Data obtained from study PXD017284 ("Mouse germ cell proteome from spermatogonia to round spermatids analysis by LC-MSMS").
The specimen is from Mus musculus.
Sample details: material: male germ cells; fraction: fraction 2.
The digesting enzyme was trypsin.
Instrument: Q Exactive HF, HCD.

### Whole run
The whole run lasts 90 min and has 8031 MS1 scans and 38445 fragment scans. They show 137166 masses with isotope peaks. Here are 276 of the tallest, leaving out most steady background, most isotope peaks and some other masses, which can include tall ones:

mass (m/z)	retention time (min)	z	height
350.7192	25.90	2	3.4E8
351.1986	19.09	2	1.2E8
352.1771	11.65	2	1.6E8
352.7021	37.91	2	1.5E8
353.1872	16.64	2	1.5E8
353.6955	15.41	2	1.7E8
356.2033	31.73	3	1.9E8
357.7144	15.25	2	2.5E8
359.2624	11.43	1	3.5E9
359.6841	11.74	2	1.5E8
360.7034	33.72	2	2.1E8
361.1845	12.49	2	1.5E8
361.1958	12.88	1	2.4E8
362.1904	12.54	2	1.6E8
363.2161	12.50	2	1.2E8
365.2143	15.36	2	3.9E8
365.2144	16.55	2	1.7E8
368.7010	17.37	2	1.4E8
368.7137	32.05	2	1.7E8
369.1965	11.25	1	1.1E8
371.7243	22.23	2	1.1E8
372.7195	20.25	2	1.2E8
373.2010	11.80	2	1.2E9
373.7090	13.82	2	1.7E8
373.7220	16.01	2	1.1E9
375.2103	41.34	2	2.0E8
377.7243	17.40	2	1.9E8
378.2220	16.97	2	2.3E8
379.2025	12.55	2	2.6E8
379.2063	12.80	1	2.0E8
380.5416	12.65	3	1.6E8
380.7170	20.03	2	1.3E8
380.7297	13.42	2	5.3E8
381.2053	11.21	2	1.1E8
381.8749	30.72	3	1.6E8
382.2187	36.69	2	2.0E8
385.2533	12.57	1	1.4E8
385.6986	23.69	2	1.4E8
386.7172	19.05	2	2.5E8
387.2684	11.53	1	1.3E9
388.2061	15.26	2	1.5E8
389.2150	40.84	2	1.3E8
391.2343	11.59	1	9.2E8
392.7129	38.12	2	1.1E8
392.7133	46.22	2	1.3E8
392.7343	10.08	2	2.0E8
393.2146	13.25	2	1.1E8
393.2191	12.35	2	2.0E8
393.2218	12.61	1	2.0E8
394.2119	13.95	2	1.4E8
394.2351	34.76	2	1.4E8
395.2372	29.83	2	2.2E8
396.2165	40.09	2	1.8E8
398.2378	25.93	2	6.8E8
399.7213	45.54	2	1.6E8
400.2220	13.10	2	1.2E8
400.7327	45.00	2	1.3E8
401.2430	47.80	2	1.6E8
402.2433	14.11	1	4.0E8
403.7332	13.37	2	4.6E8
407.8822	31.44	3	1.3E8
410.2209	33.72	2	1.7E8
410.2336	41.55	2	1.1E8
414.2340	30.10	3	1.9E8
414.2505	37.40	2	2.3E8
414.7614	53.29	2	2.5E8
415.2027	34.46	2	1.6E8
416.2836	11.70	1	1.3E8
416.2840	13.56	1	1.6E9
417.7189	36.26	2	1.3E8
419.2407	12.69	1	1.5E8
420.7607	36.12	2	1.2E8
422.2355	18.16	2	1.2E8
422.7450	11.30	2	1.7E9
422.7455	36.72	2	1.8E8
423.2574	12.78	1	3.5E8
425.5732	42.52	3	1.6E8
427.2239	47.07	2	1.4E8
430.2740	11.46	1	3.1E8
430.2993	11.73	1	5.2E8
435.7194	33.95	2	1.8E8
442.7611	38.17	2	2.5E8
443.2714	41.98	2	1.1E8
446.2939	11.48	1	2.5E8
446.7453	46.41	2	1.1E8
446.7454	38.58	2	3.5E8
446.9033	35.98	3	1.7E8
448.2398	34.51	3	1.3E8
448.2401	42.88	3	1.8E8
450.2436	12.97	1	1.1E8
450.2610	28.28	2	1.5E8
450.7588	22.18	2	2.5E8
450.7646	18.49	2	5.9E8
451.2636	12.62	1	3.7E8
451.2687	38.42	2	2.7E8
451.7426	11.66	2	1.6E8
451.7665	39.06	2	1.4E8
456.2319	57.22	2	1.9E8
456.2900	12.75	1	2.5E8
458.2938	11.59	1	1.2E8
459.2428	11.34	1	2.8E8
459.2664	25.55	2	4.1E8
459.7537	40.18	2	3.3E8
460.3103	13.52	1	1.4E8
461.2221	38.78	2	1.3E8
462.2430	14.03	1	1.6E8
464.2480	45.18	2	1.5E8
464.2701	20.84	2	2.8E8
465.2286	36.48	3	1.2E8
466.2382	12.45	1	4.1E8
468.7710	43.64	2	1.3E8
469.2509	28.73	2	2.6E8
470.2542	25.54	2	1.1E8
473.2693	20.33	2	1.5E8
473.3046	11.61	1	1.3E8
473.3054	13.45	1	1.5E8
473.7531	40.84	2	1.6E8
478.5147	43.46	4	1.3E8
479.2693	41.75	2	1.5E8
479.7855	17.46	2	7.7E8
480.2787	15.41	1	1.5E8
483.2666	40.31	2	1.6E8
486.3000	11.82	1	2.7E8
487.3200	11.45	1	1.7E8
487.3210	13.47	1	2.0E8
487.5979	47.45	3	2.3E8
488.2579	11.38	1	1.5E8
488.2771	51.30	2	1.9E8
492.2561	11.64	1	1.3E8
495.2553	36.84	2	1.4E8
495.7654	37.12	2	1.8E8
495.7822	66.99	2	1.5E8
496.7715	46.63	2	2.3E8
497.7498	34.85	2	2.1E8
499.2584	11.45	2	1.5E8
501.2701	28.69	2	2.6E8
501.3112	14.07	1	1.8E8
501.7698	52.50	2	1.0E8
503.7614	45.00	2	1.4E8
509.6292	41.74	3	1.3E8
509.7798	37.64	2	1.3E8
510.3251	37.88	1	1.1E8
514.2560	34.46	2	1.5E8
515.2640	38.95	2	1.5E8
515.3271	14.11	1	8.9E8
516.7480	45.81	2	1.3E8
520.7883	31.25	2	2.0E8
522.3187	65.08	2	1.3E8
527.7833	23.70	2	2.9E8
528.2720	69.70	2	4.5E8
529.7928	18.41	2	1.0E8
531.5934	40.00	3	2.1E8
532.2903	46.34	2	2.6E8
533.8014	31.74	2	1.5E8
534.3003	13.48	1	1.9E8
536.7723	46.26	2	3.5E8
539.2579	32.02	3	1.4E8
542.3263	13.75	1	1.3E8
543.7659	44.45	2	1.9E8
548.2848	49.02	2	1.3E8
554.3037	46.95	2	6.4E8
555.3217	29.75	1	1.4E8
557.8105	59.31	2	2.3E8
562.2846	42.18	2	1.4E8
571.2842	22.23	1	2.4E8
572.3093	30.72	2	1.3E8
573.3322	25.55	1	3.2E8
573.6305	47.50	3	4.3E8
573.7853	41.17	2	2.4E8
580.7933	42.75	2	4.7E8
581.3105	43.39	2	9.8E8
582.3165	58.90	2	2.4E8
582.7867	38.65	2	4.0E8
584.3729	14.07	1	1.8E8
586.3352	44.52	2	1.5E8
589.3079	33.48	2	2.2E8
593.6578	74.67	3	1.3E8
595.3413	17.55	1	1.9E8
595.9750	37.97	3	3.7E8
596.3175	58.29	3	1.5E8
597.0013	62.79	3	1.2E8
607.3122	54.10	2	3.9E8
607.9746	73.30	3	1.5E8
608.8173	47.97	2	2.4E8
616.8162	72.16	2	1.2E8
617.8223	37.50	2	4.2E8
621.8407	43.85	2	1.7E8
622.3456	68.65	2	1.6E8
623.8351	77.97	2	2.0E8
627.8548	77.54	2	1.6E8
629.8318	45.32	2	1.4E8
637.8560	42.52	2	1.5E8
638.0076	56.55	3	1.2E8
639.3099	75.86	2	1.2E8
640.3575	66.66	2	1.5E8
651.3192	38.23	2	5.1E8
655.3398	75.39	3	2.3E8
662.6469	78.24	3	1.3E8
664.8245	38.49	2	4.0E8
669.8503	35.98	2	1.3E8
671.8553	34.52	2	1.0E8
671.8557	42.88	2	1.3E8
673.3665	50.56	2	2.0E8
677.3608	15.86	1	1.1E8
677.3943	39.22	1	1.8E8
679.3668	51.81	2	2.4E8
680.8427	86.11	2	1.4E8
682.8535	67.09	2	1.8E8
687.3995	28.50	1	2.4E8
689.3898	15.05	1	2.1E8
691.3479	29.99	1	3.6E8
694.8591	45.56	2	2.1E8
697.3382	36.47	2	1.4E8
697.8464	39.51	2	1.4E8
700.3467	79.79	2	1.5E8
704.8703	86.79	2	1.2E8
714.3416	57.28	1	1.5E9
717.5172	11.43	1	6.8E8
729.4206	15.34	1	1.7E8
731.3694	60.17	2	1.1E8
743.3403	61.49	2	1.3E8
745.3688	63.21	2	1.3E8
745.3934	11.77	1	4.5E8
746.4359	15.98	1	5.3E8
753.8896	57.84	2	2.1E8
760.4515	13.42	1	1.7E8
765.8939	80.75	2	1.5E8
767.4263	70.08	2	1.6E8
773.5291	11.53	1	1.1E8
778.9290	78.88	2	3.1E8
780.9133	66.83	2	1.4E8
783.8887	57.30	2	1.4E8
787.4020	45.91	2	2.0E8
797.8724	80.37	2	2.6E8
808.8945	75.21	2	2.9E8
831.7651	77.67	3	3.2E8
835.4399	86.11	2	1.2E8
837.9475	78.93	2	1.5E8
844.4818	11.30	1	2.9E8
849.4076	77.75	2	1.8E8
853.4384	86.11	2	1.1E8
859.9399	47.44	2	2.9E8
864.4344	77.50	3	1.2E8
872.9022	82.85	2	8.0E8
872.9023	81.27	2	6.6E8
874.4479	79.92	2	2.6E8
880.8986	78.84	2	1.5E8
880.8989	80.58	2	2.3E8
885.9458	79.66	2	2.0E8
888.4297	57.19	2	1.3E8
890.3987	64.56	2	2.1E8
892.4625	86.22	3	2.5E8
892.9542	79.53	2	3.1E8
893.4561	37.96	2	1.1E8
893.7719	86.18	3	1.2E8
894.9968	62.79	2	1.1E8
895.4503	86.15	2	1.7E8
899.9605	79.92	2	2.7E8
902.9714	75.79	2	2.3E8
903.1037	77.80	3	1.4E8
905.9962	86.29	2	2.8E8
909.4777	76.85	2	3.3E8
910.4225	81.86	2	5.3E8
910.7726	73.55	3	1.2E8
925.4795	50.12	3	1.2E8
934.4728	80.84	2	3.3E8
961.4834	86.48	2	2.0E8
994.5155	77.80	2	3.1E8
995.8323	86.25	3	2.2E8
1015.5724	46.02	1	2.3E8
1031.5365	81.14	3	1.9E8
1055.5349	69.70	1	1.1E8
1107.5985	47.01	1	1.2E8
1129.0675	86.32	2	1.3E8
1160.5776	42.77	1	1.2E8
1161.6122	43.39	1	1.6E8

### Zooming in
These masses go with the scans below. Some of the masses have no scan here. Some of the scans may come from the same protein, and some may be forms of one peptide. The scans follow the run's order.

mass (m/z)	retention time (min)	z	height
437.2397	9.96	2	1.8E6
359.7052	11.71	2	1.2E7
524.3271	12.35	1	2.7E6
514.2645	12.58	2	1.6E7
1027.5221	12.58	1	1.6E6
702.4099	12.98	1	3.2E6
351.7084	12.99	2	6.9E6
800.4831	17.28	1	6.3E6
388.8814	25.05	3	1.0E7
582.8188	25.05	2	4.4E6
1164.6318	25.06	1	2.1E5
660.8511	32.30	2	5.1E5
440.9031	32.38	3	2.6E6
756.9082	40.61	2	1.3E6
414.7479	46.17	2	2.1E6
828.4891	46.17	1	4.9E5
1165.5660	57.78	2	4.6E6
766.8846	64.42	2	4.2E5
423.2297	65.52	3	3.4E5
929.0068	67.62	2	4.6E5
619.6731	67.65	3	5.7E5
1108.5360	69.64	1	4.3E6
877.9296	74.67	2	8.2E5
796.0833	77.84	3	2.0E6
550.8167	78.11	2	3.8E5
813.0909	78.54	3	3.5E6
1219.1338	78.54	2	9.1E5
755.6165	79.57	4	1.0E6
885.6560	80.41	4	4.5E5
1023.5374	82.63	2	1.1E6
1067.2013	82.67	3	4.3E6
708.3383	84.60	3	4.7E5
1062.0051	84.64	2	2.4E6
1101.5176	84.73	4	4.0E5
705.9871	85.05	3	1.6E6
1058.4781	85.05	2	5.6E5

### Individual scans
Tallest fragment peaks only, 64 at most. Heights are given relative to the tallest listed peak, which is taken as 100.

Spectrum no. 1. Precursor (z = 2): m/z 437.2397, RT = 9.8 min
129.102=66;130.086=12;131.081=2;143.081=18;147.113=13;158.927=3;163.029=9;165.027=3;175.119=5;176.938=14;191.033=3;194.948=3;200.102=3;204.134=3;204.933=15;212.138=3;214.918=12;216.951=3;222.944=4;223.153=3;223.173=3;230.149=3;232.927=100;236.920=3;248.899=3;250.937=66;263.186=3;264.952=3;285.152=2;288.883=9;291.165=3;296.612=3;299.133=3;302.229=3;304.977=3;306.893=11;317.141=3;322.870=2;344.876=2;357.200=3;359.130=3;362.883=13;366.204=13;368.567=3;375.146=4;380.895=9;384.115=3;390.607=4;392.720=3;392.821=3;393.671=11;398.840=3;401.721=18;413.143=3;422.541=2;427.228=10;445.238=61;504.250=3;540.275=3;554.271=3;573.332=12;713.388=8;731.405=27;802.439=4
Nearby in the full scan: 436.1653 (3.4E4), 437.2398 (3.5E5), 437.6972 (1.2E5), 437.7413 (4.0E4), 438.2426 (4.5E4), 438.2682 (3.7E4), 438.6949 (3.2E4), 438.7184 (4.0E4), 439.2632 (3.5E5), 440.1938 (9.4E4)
Assignments:
y1 +K: 147.11
y2 +G: 204.13
y3 +S: 291.17
y5 +PG: 445.24
y6 +K: 573.33
y8 +GT: 731.41
y8^2+: 366.20
y9 +A: 802.44
y9^2+: 401.72
b2 +AA: 143.08
b3 +G: 200.10
y1-18: 129.10
y1-17: 130.09
y5-18: 427.23
y8-18: 713.39
y8-18^2+: 357.20
y9-18^2+: 392.72
internal PGSG: 299.13
ID: AAGTKPGSGK (prob. 99%)

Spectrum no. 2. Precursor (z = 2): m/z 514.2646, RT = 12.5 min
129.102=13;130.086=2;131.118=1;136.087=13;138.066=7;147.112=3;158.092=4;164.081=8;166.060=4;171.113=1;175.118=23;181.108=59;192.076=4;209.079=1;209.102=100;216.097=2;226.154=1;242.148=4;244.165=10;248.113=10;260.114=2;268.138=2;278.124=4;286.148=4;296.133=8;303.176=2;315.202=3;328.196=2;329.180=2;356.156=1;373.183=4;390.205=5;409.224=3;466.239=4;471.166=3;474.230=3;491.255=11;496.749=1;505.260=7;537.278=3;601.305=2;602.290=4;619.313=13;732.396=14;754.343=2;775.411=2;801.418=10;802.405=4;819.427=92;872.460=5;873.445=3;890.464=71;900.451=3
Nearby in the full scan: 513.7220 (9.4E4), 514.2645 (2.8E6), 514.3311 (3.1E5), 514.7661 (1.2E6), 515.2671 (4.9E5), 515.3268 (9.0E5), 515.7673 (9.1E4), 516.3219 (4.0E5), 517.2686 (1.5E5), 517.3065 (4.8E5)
Assignments:
y1 +R: 175.12
y2 +Q: 303.18
y3 +S: 390.21
y4 +T: 491.26
y5 +Q: 619.31
y6 +L: 732.40
y7 +S: 819.43
y8 +A: 890.46
b2 +HA: 209.10
b3 +S: 296.13
b5 +LQ: 537.28
y1-17: 158.09
y2-17: 286.15
y3-17: 373.18
y4-17: 474.23
y5-18: 601.31
y5-17: 602.29
y7-18: 801.42
y7-17: 802.41
y8-18: 872.46
y8-17: 873.45
b3-18: 278.12
a2: 181.11
a3: 268.14
parent-18^2+: 505.26
internal SQ: 216.10
internal LQ: 242.15
internal SLQ: 329.18
ID: HASLQTSQR (prob. 99%)

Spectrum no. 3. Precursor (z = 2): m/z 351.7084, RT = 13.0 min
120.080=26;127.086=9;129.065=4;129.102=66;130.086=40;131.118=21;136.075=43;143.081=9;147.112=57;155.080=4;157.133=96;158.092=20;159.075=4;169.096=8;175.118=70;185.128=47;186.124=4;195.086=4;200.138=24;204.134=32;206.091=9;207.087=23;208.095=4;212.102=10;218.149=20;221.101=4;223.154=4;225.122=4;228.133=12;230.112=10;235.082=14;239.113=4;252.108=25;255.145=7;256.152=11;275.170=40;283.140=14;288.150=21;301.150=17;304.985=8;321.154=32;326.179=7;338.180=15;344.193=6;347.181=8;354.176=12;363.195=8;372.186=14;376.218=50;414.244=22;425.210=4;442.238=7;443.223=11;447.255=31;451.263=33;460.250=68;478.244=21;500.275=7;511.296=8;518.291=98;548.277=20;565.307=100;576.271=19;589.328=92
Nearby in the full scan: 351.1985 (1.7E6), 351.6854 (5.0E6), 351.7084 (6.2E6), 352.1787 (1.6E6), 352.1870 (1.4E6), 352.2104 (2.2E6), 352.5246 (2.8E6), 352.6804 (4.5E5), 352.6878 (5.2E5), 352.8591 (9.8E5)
Assignments:
y1 +K: 147.11
y2 +A: 218.15
y3 +G: 275.17
y4 +T: 376.22
y5 +A: 447.26
y6 +A: 518.29
y7 +A: 589.33
b2 +LA: 185.13
y1-18: 129.10
y1-17: 130.09
y2-18: 200.14
a2: 157.13
internal ATG-18: 212.10
internal ATG: 230.11
internal AATG: 301.15
ID: LAAATGAK (prob. 99%)

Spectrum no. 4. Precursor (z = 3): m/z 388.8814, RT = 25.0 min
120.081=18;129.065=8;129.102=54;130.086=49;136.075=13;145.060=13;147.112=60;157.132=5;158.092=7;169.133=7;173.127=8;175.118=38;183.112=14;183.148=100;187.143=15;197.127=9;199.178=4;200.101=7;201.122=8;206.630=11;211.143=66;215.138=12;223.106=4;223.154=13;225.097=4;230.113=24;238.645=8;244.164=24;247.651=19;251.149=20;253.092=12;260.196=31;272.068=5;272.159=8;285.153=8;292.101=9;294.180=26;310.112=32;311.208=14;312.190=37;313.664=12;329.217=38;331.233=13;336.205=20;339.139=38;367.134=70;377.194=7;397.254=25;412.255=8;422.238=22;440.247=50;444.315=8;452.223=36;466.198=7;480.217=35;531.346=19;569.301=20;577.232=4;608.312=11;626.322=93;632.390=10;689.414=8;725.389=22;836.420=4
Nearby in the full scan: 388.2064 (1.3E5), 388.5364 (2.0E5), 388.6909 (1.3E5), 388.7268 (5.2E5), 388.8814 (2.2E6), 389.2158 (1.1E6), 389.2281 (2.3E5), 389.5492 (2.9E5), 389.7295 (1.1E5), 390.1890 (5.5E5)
Assignments:
y1 +K: 147.11
y2 +I: 260.20
y3 +H: 397.25
y5 +GD: 569.30
y5^2+: 285.15
y6 +G: 626.32
y6^2+: 313.66
y7 +V: 725.39
b2 +PL: 211.14
b3 +T: 312.19
b4 +Q: 440.25
y1-18: 129.10
y1-17: 130.09
y6-18: 608.31
y8-17: 836.42
b3-18: 294.18
b4-18: 422.24
a2: 183.15
a4: 412.26
internal LT-28: 187.14
internal LT-18: 197.13
internal LT: 215.14
internal HI-28: 223.15
internal DH-28: 225.10
internal TQ: 230.11
internal HI: 251.15
internal DH: 253.09
internal GDH: 310.11
internal GGDH: 367.13
ID: PLTQVGGDHIK (prob. 99%)

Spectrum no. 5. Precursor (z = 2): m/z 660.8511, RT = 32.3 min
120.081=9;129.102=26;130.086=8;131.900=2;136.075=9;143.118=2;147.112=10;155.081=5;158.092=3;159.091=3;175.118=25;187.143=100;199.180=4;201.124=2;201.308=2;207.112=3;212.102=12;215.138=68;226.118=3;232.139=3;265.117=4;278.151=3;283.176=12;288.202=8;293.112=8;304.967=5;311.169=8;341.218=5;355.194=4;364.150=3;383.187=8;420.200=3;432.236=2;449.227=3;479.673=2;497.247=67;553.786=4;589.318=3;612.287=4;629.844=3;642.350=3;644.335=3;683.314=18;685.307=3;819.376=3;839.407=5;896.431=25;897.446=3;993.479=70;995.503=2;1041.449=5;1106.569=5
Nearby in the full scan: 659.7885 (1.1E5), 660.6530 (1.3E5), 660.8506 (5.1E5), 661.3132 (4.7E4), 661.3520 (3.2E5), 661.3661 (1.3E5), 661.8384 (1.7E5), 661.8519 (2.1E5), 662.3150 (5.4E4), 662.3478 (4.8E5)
Assignments:
y1 +R: 175.12
y2 +G: 232.14
y5 +DQH: 612.29
y6 +A: 683.31
y8 +GV: 839.41
y9 +G: 896.43
y10 +P: 993.48
y10^2+: 497.25
y11 +L: 1106.57
y11^2+: 553.79
b2 +TI: 215.14
y1-17: 158.09
y7-17^2+: 383.19
a2: 187.14
internal PG: 155.08
internal PGG: 212.10
internal PGGV: 311.17
ID: TILPGGVADQHGR (prob. 98%)

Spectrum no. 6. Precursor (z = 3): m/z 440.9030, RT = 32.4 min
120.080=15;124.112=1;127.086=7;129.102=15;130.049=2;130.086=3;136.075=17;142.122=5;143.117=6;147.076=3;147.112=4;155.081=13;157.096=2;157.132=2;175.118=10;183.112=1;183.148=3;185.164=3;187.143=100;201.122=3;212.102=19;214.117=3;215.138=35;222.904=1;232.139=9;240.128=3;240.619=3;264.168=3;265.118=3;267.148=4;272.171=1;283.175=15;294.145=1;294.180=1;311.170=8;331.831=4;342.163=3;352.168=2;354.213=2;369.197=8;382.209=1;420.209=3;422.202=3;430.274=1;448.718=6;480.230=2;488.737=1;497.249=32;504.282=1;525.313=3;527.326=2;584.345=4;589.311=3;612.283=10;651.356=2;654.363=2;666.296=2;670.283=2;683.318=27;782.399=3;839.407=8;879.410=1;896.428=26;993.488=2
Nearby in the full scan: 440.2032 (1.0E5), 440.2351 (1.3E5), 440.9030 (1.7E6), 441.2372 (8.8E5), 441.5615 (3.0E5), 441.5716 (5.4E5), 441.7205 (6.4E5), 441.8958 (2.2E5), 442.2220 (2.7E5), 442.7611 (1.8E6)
Same neutral mass as scan 5, in a different charge state and at about the same time. Recurring here: that scan's b2, y1, y2, y5, y6, y8, y9 and y10.
Assignments:
y1 +R: 175.12
y2 +G: 232.14
y3 +H: 369.20
y5 +DQ: 612.28
y6 +A: 683.32
y6^2+: 342.16
y8 +GV: 839.41
y8^2+: 420.21
y9 +G: 896.43
y9^2+: 448.72
y10 +P: 993.49
y10^3+: 331.83
b2 +TI: 215.14
y3-17: 352.17
y4-17: 480.23
y4-17^2+: 240.62
y6-17: 666.30
y9-17: 879.41
a2: 187.14
internal PG-28: 127.09
internal GV-28: 129.10
internal PG: 155.08
internal GV: 157.10
internal PGG: 212.10
internal GGV: 214.12
internal PGGV: 311.17
internal PGGVA: 382.21
ID: TILPGGVADQHGR (prob. 99%)

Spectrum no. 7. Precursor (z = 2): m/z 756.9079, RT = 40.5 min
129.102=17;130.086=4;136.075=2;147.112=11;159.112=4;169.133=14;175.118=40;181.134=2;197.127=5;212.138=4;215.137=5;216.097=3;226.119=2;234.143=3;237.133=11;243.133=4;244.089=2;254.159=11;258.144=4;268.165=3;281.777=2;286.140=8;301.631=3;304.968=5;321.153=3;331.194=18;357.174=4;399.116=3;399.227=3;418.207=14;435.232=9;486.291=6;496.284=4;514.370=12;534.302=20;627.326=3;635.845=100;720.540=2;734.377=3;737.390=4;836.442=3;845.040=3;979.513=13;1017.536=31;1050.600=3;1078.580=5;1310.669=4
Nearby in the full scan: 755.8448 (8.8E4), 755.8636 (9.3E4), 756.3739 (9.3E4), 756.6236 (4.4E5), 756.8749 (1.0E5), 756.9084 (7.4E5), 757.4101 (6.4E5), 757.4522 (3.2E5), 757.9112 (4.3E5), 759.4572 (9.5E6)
Assignments:
y1 +R: 175.12
y3 +PY: 435.23
y4 +V: 534.30
y6 +AE: 734.38
y9 +PSV: 1017.54
y11^2+ +PR: 635.85
b2 +LE: 243.13
b4 +PR: 496.28
b9: 979.51
b10 +V: 1078.58
y2-17: 321.15
y3-17: 418.21
y11-17^2+: 627.33
a2: 215.14
internal VP-28: 169.13
internal VP: 197.13
internal PR: 254.16
internal SVA: 258.14
imm Y: 136.08
ID: LEPRPSVAEVPYR (prob. 99%)

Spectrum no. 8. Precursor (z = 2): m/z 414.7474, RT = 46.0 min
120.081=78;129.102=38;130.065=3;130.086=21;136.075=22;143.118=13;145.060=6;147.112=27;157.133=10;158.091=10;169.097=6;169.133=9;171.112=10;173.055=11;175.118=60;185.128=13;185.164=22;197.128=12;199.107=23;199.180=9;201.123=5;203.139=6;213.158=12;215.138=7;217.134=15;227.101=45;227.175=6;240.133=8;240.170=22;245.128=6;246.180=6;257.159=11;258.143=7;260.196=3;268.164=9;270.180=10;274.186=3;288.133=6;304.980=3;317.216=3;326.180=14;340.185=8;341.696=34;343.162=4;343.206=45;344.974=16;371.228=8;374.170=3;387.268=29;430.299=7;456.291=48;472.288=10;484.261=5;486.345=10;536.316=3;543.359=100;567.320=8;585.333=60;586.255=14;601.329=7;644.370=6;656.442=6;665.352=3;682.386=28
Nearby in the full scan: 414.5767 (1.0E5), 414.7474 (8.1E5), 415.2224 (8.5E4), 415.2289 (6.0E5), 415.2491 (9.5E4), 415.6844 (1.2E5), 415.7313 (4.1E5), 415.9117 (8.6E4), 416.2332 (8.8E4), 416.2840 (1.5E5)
Assignments:
y1 +R: 175.12
y2 +V: 274.19
y3 +I: 387.27
y5 +GV: 543.36
y6 +L: 656.44
b2 +DG: 173.06
b4 +LG: 343.16
y1-17: 158.09
y2-17: 257.16
a2: 145.06
a3: 258.14
internal LGV: 270.18
ID: DGLGVIVR (prob. 99%)

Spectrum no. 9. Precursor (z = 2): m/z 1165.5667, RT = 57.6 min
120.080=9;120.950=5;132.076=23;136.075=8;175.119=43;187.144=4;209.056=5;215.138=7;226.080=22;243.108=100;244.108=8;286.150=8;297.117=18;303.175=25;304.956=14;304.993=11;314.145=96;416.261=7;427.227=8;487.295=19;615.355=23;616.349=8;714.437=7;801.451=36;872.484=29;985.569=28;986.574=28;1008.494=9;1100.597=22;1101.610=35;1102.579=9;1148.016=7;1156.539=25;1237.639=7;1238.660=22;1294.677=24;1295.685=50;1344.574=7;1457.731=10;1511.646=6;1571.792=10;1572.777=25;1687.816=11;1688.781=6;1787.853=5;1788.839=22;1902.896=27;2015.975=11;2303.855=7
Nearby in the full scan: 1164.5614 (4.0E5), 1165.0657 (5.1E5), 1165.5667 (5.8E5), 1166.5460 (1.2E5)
Assignments: no assignments
ID: unassigned

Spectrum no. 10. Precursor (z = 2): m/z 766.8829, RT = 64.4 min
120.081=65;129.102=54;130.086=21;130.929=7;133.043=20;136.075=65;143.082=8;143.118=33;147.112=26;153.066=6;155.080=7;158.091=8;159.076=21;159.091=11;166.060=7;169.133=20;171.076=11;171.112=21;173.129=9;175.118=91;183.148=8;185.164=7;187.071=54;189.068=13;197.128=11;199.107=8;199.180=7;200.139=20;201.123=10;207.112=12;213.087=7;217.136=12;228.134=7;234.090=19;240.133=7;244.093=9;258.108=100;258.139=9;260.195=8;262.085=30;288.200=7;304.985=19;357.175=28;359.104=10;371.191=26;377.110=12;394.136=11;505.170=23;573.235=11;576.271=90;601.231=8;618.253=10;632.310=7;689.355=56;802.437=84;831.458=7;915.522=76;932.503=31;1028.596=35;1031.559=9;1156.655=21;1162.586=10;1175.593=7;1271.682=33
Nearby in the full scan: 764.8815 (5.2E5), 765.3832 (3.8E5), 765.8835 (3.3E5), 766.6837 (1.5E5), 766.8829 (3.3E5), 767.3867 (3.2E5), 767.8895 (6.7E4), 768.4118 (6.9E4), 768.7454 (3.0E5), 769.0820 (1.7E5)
Assignments:
y1 +R: 175.12
y5: 576.27
y6 +L: 689.36
y7 +L: 802.44
y8 +L: 915.52
y9 +L: 1028.60
y10 +Q: 1156.66
y11 +D: 1271.68
b2 +C[+57.0215]T: 262.09
b3 +D: 377.11
b4 +Q: 505.17
b5 +L: 618.25
y1-17: 158.09
b3-18: 359.10
b5-17: 601.23
a1: 133.04
a2: 234.09
internal LG-28: 143.12
internal LG: 171.11
internal DQ: 244.09
internal DQL: 357.18
ID: C[+57.0215]TDQLLLLGQTDR (prob. 99%)
Further peaks fit a co-eluting peptide: DAALMVTNDGATILK [z=2] - y1 147.11, b2 187.07, b3 258.11, y2 260.20, b4 371.19, y8 831.46, y9 932.50

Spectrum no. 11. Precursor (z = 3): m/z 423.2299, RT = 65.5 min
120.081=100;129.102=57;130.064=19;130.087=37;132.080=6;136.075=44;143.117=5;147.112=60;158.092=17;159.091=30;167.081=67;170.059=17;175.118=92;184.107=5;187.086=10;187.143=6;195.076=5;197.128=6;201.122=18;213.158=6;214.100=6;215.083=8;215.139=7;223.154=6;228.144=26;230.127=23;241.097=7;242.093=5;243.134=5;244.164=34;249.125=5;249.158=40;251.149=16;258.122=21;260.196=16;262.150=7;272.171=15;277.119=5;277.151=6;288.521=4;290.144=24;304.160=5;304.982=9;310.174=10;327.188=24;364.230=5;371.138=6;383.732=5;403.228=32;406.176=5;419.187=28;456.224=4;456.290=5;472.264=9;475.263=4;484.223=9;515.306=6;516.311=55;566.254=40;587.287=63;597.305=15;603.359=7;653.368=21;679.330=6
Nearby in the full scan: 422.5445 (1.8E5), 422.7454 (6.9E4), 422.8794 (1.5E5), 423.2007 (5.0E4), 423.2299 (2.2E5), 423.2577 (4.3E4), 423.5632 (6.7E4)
Assignments:
y1 +R: 175.12
y2 +E: 304.16
y3 +V: 403.23
y4 +L: 516.31
y5 +H: 653.37
y5^2+: 327.19
y6^2+ +L: 383.73
y1-17: 158.09
b2-18: 242.09
b3-18: 371.14
b4-18: 484.22
b5-18: 597.31
internal LLH: 364.23
ID: QMELLHLVER (prob. 99%)

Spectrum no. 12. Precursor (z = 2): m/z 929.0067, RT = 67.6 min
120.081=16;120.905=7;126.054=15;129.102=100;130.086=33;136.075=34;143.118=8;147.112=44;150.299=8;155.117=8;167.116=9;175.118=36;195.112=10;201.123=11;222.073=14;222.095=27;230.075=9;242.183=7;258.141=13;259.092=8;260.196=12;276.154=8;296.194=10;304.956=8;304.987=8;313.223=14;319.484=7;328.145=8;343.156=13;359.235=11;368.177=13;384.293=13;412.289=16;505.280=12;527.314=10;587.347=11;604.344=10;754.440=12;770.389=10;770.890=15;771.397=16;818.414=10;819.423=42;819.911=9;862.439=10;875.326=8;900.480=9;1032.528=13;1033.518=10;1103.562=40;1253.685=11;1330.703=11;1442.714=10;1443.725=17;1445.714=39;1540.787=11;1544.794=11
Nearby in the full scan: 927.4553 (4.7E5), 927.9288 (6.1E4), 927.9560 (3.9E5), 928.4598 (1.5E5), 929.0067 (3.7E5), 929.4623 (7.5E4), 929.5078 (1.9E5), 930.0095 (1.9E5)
Assignments:
y1 +K: 147.11
y2 +I: 260.20
y4 +NM: 505.28
y5 +V: 604.34
y7 +EE: 862.44
y9 +GI: 1032.53
y10 +A: 1103.56
y12 +NI: 1330.70
y13 +N[+0.9840]: 1445.71
y14 +V: 1544.79
b2 +KL: 242.18
b3 +A: 313.22
b4 +V: 412.29
b5 +N[+0.9840]: 527.31
b7 +NI: 754.44
b12: 1253.69
y1-18: 129.10
y1-17: 130.09
b3-17: 296.19
a4: 384.29
internal N[+0.9840]NI: 343.16
ID: KLAVN[+0.9840]NIAGIEEVNMIK (prob. 98%)

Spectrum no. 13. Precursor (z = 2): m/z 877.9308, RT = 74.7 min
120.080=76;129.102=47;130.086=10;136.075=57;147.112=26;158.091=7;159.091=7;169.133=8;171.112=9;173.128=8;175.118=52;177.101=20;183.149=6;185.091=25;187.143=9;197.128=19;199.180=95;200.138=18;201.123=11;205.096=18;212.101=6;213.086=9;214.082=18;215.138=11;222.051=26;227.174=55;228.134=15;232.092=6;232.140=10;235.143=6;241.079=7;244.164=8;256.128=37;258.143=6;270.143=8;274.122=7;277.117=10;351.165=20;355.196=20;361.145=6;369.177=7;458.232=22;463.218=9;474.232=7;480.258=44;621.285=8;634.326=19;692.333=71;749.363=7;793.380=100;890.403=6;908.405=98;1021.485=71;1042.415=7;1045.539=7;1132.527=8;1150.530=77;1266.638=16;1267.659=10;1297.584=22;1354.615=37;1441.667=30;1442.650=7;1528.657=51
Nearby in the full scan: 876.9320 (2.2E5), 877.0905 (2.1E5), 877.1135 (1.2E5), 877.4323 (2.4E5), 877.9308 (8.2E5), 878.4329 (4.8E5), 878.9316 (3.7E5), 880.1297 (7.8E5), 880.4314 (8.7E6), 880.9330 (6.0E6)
Assignments:
y1 +R: 175.12
y2 +G: 232.14
y4 +TF: 480.26
y6 +PD: 692.33
y7 +T: 793.38
y8 +D: 908.41
y9 +I: 1021.49
y10 +E: 1150.53
y11 +F: 1297.58
y12 +G: 1354.62
y13 +S: 1441.67
b2 +LL: 227.17
y1-17: 158.09
y8-18: 890.40
y10-18: 1132.53
a2: 199.18
internal LS-28: 173.13
internal GF-28: 177.10
internal PD-28: 185.09
internal LS: 201.12
internal GF: 205.10
internal PD: 213.09
internal SSG-18: 214.08
internal SSG: 232.09
internal FE: 277.12
imm F: 120.08
ID: LLSSGFEIDTPDTFGR (prob. 99%)

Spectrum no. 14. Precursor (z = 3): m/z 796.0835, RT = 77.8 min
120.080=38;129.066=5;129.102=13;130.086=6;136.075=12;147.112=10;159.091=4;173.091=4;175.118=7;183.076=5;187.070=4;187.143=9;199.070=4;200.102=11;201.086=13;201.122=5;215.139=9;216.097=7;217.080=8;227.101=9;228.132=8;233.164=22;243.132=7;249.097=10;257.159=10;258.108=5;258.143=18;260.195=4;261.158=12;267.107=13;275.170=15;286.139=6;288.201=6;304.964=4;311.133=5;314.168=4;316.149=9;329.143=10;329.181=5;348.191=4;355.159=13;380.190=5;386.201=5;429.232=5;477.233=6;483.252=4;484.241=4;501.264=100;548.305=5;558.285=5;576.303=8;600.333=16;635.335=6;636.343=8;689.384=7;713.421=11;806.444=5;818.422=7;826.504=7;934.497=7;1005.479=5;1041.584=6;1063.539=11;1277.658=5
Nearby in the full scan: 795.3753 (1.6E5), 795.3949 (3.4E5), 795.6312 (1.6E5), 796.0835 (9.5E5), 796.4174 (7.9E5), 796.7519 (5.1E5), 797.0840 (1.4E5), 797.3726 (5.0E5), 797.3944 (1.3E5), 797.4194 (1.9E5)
Assignments:
y1 +K: 147.11
y2 +Q: 275.17
y4 +PE: 501.26
y5 +V: 600.33
y6 +L: 713.42
y7 +L: 826.50
y9 +SQ: 1041.58
y19^2+: 1063.54
b2 +FL: 261.16
b3 +S: 348.19
b4 +E: 477.23
b5 +V: 576.30
b6 +L: 689.38
b7 +E: 818.42
y1-18: 129.10
y1-17: 130.09
y2-18: 257.16
y2-17: 258.14
y3-18: 386.20
y4-18: 483.25
y4-17: 484.24
b5-18: 558.29
a2: 233.16
a5: 548.31
internal EA-28: 173.09
internal EA-18: 183.08
internal SE-18: 199.07
internal AQ: 200.10
internal EA: 201.09
internal LS: 201.12
internal LE-28: 215.14
internal QS: 216.10
internal SE: 217.08
internal PE: 227.10
internal LE: 243.13
internal QE: 258.11
internal EAQ-18: 311.13
internal LEA: 314.17
internal SEV: 316.15
internal EAQ: 329.14
internal SQL: 329.18
internal PEQ: 355.16
internal LSEV: 429.23
imm F: 120.08
ID: FLSEVLEAQEAQSQLLVPEQK (prob. 99%)

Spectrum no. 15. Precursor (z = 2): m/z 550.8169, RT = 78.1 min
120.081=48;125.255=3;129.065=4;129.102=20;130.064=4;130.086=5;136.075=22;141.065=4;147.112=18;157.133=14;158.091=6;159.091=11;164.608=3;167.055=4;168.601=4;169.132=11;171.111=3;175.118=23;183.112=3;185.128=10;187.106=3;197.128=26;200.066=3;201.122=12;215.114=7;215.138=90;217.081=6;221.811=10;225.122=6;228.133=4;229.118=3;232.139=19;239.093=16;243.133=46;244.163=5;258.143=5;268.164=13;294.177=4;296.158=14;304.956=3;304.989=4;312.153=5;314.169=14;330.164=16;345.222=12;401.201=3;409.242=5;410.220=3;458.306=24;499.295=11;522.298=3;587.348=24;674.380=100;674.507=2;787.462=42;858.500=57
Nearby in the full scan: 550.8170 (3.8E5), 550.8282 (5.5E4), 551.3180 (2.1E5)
Assignments:
y1 +R: 175.12
y2 +G: 232.14
y3 +L: 345.22
y4 +L: 458.31
y5 +E: 587.35
y5^2+: 294.18
y6 +S: 674.38
y7 +L: 787.46
y8 +A: 858.50
b2 +EL: 243.13
b3 +A: 314.17
y1-17: 158.09
y2-17: 215.11
b2-18: 225.12
b3-18: 296.16
b4-18: 409.24
a2: 215.14
internal LA-28: 157.13
internal LG: 171.11
internal LS-18: 183.11
internal LA: 185.13
internal LS: 201.12
internal SE: 217.08
internal LSE-18: 312.15
internal LSE: 330.16
internal ALSE: 401.20
ID: ELALSELLGR (prob. 99%)

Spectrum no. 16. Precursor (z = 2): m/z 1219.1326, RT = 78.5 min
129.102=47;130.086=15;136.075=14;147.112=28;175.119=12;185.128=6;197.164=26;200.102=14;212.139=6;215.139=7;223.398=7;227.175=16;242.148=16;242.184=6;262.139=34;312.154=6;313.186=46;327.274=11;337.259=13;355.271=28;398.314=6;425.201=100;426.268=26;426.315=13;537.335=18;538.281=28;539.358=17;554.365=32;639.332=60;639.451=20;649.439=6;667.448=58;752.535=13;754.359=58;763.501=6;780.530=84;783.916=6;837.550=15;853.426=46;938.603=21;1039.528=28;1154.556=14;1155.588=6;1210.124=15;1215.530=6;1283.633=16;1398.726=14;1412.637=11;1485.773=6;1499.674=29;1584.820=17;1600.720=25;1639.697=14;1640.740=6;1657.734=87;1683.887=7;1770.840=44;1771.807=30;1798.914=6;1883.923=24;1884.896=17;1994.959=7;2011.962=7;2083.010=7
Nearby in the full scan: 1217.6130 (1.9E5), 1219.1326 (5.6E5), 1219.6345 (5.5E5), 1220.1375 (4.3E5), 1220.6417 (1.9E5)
Assignments:
y1 +K: 147.11
y2 +D: 262.14
y3 +Y: 425.20
y4 +I: 538.28
y5 +T: 639.33
y6 +D: 754.36
y7 +V: 853.43
y9 +SV: 1039.53
y10 +D: 1154.56
y12 +EE: 1412.64
y13 +S: 1499.67
y14 +T: 1600.72
y15 +G: 1657.73
y16 +L: 1770.84
y17 +L: 1883.92
y18 +Q: 2011.96
y19 +A: 2083.01
b2 +KL: 242.18
b3 +L: 355.27
b5 +AQ: 554.37
b6 +L: 667.45
b7 +L: 780.53
b8 +G: 837.55
b9 +T: 938.60
b13: 1398.73
b14 +S: 1485.77
b15 +V: 1584.82
b16 +V: 1683.89
b17 +D: 1798.91
y1-18: 129.10
y1-17: 130.09
y18-17: 1994.96
b3-18: 337.26
b5-17: 537.34
b6-18: 649.44
b7-17: 763.50
b15-18^2+: 783.92
a3: 327.27
a6: 639.45
a7: 752.54
parent-18^2+: 1210.12
internal LA: 185.13
internal AQ: 200.10
internal TI: 215.14
internal LL: 227.18
internal QL: 242.15
internal LAQ: 313.19
internal LLAQ: 426.27
imm Y: 136.08
ID: KLLAQLLGTSEEDSVVDTIYDK (prob. 99%)

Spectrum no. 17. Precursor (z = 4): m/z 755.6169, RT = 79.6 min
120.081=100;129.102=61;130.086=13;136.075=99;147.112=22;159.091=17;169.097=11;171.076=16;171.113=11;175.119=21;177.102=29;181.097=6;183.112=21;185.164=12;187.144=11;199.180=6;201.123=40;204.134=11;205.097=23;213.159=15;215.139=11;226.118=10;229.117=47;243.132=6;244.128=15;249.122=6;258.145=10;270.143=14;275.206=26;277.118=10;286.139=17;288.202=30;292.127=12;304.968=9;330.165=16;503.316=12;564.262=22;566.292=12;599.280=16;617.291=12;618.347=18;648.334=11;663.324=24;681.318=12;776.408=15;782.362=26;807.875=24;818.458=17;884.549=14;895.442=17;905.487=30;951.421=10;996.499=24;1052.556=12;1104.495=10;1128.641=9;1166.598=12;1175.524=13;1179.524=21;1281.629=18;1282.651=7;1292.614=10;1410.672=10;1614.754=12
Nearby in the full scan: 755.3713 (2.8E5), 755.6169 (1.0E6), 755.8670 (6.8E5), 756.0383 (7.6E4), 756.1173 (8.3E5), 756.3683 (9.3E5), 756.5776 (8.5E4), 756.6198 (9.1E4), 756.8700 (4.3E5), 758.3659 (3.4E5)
Assignments:
y1 +K: 147.11
y2 +K: 275.21
y4 +LD: 503.32
y5 +D: 618.35
y7 +SL: 818.46
y8 +S: 905.49
y9 +F: 1052.56
y10 +N: 1166.60
y11 +D: 1281.63
y12 +E: 1410.67
y14 +GF: 1614.75
y14^2+: 807.88
b2 +LD: 229.12
b3 +T: 330.17
b11: 1179.52
b12 +L: 1292.61
y1-18: 129.10
y1-17: 130.09
b10-18: 1104.50
a2: 201.12
internal PA: 169.10
internal GL: 171.11
internal GF-28: 177.10
internal GF: 205.10
internal DK: 244.13
internal FE-28: 249.12
internal SGL: 258.15
internal FE: 277.12
imm F: 120.08
imm Y: 136.08
ID: LDTMDKPAYSGLLGFEDNFSSLDLDKK (prob. 99%)

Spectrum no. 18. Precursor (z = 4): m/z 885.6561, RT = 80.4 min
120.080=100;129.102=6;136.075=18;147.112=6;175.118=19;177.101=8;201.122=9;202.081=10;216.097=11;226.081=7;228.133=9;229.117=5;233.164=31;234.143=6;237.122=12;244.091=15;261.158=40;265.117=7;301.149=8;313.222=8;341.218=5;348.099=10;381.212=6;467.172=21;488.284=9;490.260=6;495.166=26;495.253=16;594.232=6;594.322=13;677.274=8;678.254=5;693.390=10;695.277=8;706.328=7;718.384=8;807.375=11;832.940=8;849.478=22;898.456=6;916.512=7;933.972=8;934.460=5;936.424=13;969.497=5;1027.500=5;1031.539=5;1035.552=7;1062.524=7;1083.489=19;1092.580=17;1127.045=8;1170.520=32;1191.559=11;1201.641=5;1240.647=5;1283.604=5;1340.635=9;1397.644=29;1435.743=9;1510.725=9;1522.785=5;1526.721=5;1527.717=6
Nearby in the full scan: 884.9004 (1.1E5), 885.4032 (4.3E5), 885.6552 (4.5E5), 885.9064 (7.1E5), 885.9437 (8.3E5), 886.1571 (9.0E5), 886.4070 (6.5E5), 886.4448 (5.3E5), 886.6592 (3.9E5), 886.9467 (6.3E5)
Assignments:
y1 +R: 175.12
y8: 916.51
y9 +D: 1031.54
y11 +AV: 1201.64
y13 +PH: 1435.74
y13^2+: 718.38
y14 +S: 1522.79
y16^2+ +AA: 832.94
y17^2+ +M: 898.46
y18^2+ +A: 933.97
y19^2+ +A: 969.50
y21^2+ +AD: 1062.52
y22^2+ +E: 1127.05
y23^2+ +E: 1191.56
b3 +C[+39.9949]FG: 348.10
b4 +F: 495.17
b5 +V: 594.23
b6 +T: 695.28
b6-18: 677.27
a4: 467.17
internal SNV: 301.15
imm F: 120.08
imm Y: 136.08
ID: C[+39.9949]FGFVTYSNVEEADAAMAASPHAVDGNTVELKR (prob. 70%)

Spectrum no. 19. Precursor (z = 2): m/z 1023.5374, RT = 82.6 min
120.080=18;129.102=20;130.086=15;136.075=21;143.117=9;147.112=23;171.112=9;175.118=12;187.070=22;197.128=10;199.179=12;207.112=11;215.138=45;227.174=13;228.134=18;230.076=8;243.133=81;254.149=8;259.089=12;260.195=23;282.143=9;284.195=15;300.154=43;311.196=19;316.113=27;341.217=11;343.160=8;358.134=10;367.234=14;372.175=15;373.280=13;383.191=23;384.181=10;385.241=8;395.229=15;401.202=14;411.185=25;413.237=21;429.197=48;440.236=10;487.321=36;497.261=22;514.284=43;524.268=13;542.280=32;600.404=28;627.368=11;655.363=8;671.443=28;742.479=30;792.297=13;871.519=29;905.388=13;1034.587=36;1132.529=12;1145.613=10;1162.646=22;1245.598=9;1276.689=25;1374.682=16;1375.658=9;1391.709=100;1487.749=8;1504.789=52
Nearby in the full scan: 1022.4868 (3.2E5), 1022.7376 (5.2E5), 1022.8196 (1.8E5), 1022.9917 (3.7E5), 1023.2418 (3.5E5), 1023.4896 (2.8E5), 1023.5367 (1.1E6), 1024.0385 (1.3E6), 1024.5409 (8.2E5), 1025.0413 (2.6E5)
Assignments:
y1 +K: 147.11
y2 +L: 260.20
y3 +L: 373.28
y4 +N: 487.32
y5 +L: 600.40
y6 +A: 671.44
y7 +A: 742.48
y8 +E: 871.52
y9 +Y: 1034.59
y10 +Q: 1162.65
y11 +N: 1276.69
y12 +N[+0.9840]: 1391.71
y13 +L: 1504.79
b2 +LE: 243.13
b3 +E: 372.18
b4 +G: 429.20
b5 +L: 542.28
b6 +L: 655.36
y1-18: 129.10
y1-17: 130.09
y10-17: 1145.61
y12-17: 1374.68
b4-18: 411.19
b5-18: 524.27
a2: 215.14
a4: 401.20
a5: 514.28
a6: 627.37
internal GL-28: 143.12
internal GL: 171.11
internal EG: 187.07
internal LL-28: 199.18
internal LL: 227.17
internal LN: 228.13
internal N[+0.9840]N: 230.08
internal EE: 259.09
internal EGL-18: 282.14
internal GLL: 284.20
internal EGL: 300.15
internal EEG: 316.11
internal LNL: 341.22
internal LN[+0.9840]N: 343.16
internal N[+0.9840]NQ: 358.13
internal EGLL: 413.24
imm Y: 136.08
ID: LEEGLLN[+0.9840]NQYEAALNLLK (prob. 90%) or LEEGLLNN[+0.9840]QYEAALNLLK (prob. 10%)
The doubt is over which residue is modified.

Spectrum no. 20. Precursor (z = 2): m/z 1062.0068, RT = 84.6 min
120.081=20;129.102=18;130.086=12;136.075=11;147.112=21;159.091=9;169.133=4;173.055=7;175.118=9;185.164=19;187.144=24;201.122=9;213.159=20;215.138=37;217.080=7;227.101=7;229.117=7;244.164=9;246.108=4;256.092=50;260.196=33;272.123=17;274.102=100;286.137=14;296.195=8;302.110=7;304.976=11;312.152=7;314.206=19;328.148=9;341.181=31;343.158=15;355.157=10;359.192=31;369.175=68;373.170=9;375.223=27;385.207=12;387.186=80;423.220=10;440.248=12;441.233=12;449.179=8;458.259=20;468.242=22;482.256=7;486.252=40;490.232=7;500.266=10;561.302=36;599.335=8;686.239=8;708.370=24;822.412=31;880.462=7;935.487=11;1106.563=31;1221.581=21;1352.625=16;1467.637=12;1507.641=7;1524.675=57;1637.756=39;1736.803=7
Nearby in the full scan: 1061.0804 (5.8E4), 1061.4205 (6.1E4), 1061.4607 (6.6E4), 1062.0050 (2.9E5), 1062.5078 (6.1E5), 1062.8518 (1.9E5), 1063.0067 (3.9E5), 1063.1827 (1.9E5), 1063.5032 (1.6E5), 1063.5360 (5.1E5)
Assignments:
y1 +K: 147.11
y2 +L: 260.20
y3 +D: 375.22
y4 +W: 561.30
y5 +F: 708.37
y6 +N: 822.41
y7 +L: 935.49
y9 +GN: 1106.56
y10 +D: 1221.58
y11 +M: 1352.63
y12 +D: 1467.64
y13 +G: 1524.68
y14 +L: 1637.76
y15 +V: 1736.80
b2 +GD: 173.06
b3 +T: 274.10
b4 +L: 387.19
b5 +V: 486.25
b6 +L: 599.34
y1-18: 129.10
y1-17: 130.09
y13-17: 1507.64
b3-18: 256.09
b4-18: 369.18
b5-18: 468.24
a3: 246.11
a4: 359.19
a5: 458.26
internal LV-28: 185.16
internal TL-28: 187.14
internal DL-28: 201.12
internal LV: 213.16
internal TL: 215.14
internal DT: 217.08
internal DL: 229.12
internal LGD: 286.14
internal TLV-18: 296.20
internal WD: 302.11
internal TLV: 314.21
internal VLGD: 385.21
internal FWD: 449.18
imm F: 120.08
imm W: 159.09
ID: GDTLVLGDMDGNLNFWDLK (prob. 99%)

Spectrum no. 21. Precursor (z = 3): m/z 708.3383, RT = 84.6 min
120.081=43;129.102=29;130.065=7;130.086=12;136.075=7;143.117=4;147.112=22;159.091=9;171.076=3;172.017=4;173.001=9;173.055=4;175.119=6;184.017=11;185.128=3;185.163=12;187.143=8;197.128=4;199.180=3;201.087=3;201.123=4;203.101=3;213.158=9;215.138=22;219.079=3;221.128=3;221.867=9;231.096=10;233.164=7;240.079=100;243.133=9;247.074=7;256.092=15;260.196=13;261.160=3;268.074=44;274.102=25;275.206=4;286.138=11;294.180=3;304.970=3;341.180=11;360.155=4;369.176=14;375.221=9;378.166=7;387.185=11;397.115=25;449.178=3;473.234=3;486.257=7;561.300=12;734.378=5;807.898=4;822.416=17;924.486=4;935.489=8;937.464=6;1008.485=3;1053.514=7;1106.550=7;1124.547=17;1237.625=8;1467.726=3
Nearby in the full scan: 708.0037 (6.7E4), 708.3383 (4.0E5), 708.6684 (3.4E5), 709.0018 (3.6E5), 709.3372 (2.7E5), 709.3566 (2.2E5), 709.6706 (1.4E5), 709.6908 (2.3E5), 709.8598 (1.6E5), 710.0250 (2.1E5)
Same neutral mass as scan 20, in a different charge state and at about the same time. Recurring here: scan 20's b5, y1, y2, y3, y4, y6, y7 and y9.
Assignments:
y1 +K: 147.11
y2 +L: 260.20
y3 +D: 375.22
y4 +W: 561.30
y6 +NF: 822.42
y7 +L: 935.49
y9 +GN: 1106.55
b2 +GD: 173.06
b3 +T: 274.10
b4 +L: 387.19
b5 +V: 486.26
y1-18: 129.10
y1-17: 130.09
b3-18: 256.09
b4-18: 369.18
internal LGD: 286.14
internal FWD: 449.18
imm F: 120.08
imm W: 159.09
ID: GDTLVLGDMDGNLNFWDLK (prob. 99%)

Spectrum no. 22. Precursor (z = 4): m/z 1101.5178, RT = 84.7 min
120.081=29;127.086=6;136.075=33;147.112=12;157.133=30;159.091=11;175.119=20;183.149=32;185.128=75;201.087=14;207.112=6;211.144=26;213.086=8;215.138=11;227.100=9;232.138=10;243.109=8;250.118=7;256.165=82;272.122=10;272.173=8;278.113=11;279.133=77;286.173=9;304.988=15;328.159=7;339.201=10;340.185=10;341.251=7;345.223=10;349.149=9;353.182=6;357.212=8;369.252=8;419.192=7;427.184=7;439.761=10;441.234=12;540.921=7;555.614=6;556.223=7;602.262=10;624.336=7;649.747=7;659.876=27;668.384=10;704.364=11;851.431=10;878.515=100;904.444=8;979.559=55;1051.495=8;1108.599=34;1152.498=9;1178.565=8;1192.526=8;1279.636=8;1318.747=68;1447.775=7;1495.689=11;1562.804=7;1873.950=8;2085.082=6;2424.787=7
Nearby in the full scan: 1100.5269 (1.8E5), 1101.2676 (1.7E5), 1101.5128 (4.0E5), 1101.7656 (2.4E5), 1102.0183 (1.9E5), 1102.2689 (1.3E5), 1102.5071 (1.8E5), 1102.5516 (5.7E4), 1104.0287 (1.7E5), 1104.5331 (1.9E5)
Assignments:
y1 +R: 175.12
y2 +G: 232.14
y3 +L: 345.22
y6 +SHV: 668.38
y8 +PL: 878.52
y8^2+: 439.76
y9 +T: 979.56
y10 +E: 1108.60
y12 +PL: 1318.75
y12^2+: 659.88
y13 +E: 1447.78
y14 +D: 1562.80
y17 +PDV: 1873.95
y31^3+: 1192.53
b2 +AL: 185.13
b3 +A: 256.17
b4 +L: 369.25
b7-17: 624.34
a2: 157.13
a4: 341.25
internal PL-28: 183.15
internal EA: 201.09
internal PL: 211.14
internal DP: 213.09
internal LT: 215.14
internal EP: 227.10
internal NQ: 243.11
internal EAA: 272.12
internal ALT: 286.17
internal EPL: 340.19
internal PLET: 441.23
internal PDVDE: 556.22
imm W: 159.09
ID: ALALTGNQGIEAAMDWLM[+15.9949]EHEDDPDVDEPLETPLSHVLGR via the M+2 peak (prob. 45%) or ALALTGNQGIEAAM[+15.9949]DWLMEHEDDPDVDEPLETPLSHVLGR via the M+2 peak (prob. 40%)
The doubt is over which residue is modified.

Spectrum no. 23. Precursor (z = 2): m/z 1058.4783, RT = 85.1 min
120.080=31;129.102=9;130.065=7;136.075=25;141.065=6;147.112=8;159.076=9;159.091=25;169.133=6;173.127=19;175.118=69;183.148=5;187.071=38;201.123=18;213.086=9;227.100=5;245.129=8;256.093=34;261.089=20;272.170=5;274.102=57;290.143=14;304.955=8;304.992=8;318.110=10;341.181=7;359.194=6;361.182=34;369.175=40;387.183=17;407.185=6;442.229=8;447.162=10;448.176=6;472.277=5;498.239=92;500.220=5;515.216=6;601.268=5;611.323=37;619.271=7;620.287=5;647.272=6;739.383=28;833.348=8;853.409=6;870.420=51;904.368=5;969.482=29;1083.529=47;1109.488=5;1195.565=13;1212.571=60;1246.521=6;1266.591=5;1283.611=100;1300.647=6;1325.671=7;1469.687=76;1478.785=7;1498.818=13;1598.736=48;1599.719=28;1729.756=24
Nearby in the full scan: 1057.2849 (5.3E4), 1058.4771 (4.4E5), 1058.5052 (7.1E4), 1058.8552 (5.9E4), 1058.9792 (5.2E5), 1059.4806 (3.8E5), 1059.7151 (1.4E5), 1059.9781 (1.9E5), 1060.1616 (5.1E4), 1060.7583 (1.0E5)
Assignments:
y1 +R: 175.12
y2 +D: 290.14
y3 +A: 361.18
y4 +H: 498.24
y5 +I: 611.32
y6 +Q: 739.38
y7 +M: 870.42
y8 +V: 969.48
y9 +N: 1083.53
y10 +E: 1212.57
y11 +A: 1283.61
y12 +W: 1469.69
y13 +E: 1598.74
y14 +M: 1729.76
b2 +GE: 187.07
b3 +S: 274.10
b4 +L: 387.18
b6 +ME: 647.27
b7 +W: 833.35
b8 +A: 904.37
b11 +ENV: 1246.52
y7-17: 853.41
y10-17: 1195.57
y11-17: 1266.59
b3-18: 256.09
b4-18: 369.18
b5-18: 500.22
a2: 159.08
a6: 619.27
internal SL-28: 173.13
internal SL: 201.12
internal LM: 245.13
internal ME: 261.09
imm W: 159.09
ID: GESLMEWAENVMQIHADR (prob. 99%)

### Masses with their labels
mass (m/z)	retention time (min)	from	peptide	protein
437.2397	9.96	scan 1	AAGTKPGSGK	Nolc1
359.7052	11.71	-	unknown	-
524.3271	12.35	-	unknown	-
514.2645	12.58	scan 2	HASLQTSQR	Gemin5
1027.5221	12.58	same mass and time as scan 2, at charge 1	HASLQTSQR	Gemin5
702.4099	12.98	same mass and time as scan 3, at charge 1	LAAATGAK	Wdr11
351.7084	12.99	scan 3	LAAATGAK	Wdr11
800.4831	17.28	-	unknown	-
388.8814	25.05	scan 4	PLTQVGGDHIK	Flnb
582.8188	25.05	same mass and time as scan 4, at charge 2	PLTQVGGDHIK	Flnb
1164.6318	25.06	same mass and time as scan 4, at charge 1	PLTQVGGDHIK	Flnb
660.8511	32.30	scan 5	TILPGGVADQHGR	Mpdz
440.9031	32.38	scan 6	TILPGGVADQHGR	Mpdz
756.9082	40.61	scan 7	LEPRPSVAEVPYR	Septin9
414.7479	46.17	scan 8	DGLGVIVR	Mpdz
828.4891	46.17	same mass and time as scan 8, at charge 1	DGLGVIVR	Mpdz
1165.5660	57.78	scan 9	unknown	-
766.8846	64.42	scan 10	C[+57.0215]TDQLLLLGQTDR	Wdr11
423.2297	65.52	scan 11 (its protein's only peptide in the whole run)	QMELLHLVER	Ccdc66 (rests on one peptide)
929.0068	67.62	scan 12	KLAVN[+0.9840]NIAGIEEVNMIK	Btf3l4
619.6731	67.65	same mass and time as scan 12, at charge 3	KLAVN[+0.9840]NIAGIEEVNMIK	Btf3l4
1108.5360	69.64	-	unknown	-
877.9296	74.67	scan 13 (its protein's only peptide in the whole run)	LLSSGFEIDTPDTFGR	Ankrd44 (rests on one peptide)
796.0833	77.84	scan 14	FLSEVLEAQEAQSQLLVPEQK	Ocrl
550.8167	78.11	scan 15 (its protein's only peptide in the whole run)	ELALSELLGR	Whr1 (rests on one peptide)
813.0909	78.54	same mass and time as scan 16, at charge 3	KLLAQLLGTSEEDSVVDTIYDK	Myg1
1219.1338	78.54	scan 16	KLLAQLLGTSEEDSVVDTIYDK	Myg1
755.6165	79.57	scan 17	LDTMDKPAYSGLLGFEDNFSSLDLDKK	Ocrl
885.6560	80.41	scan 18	C[+39.9949]FGFVTYSNVEEADAAMAASPHAVDGNTVELKR (uncertain)	Hnrnpa0, if the peptide is right
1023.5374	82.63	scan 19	LEEGLLN[+0.9840]NQYEAALNLLK (site uncertain)	Wdr36
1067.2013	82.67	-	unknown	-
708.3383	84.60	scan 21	GDTLVLGDMDGNLNFWDLK	Wdr11
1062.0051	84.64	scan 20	GDTLVLGDMDGNLNFWDLK	Wdr11
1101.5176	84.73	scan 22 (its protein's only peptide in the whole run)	ALALTGNQGIEAAMDWLM[+15.9949]EHEDDPDVDEPLETPLSHVLGR via the M+2 peak (site uncertain)	Ubxn1 (rests on one peptide)
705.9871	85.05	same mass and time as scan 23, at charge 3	GESLMEWAENVMQIHADR	Hectd1
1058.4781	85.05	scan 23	GESLMEWAENVMQIHADR	Hectd1

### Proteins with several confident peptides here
- Scans 3, 10, 20 and 21: 3 peptides of WD repeat-containing protein 11 (Wdr11, Q8K1X1). These scans cover residues 215-222, 719-737 and 999-1011 of its 1223 residues.
- Scans 5, 6 and 8: 2 peptides of Multiple PDZ domain protein (Mpdz, Q8VBX6). These scans cover residues 284-296 and 1015-1022 of its 2055 residues.
- Scans 14 and 17: 2 peptides of Inositol polyphosphate 5-phosphatase OCRL (Ocrl, Q6NVF0). These scans cover residues 107-127 and 136-162 of its 900 residues.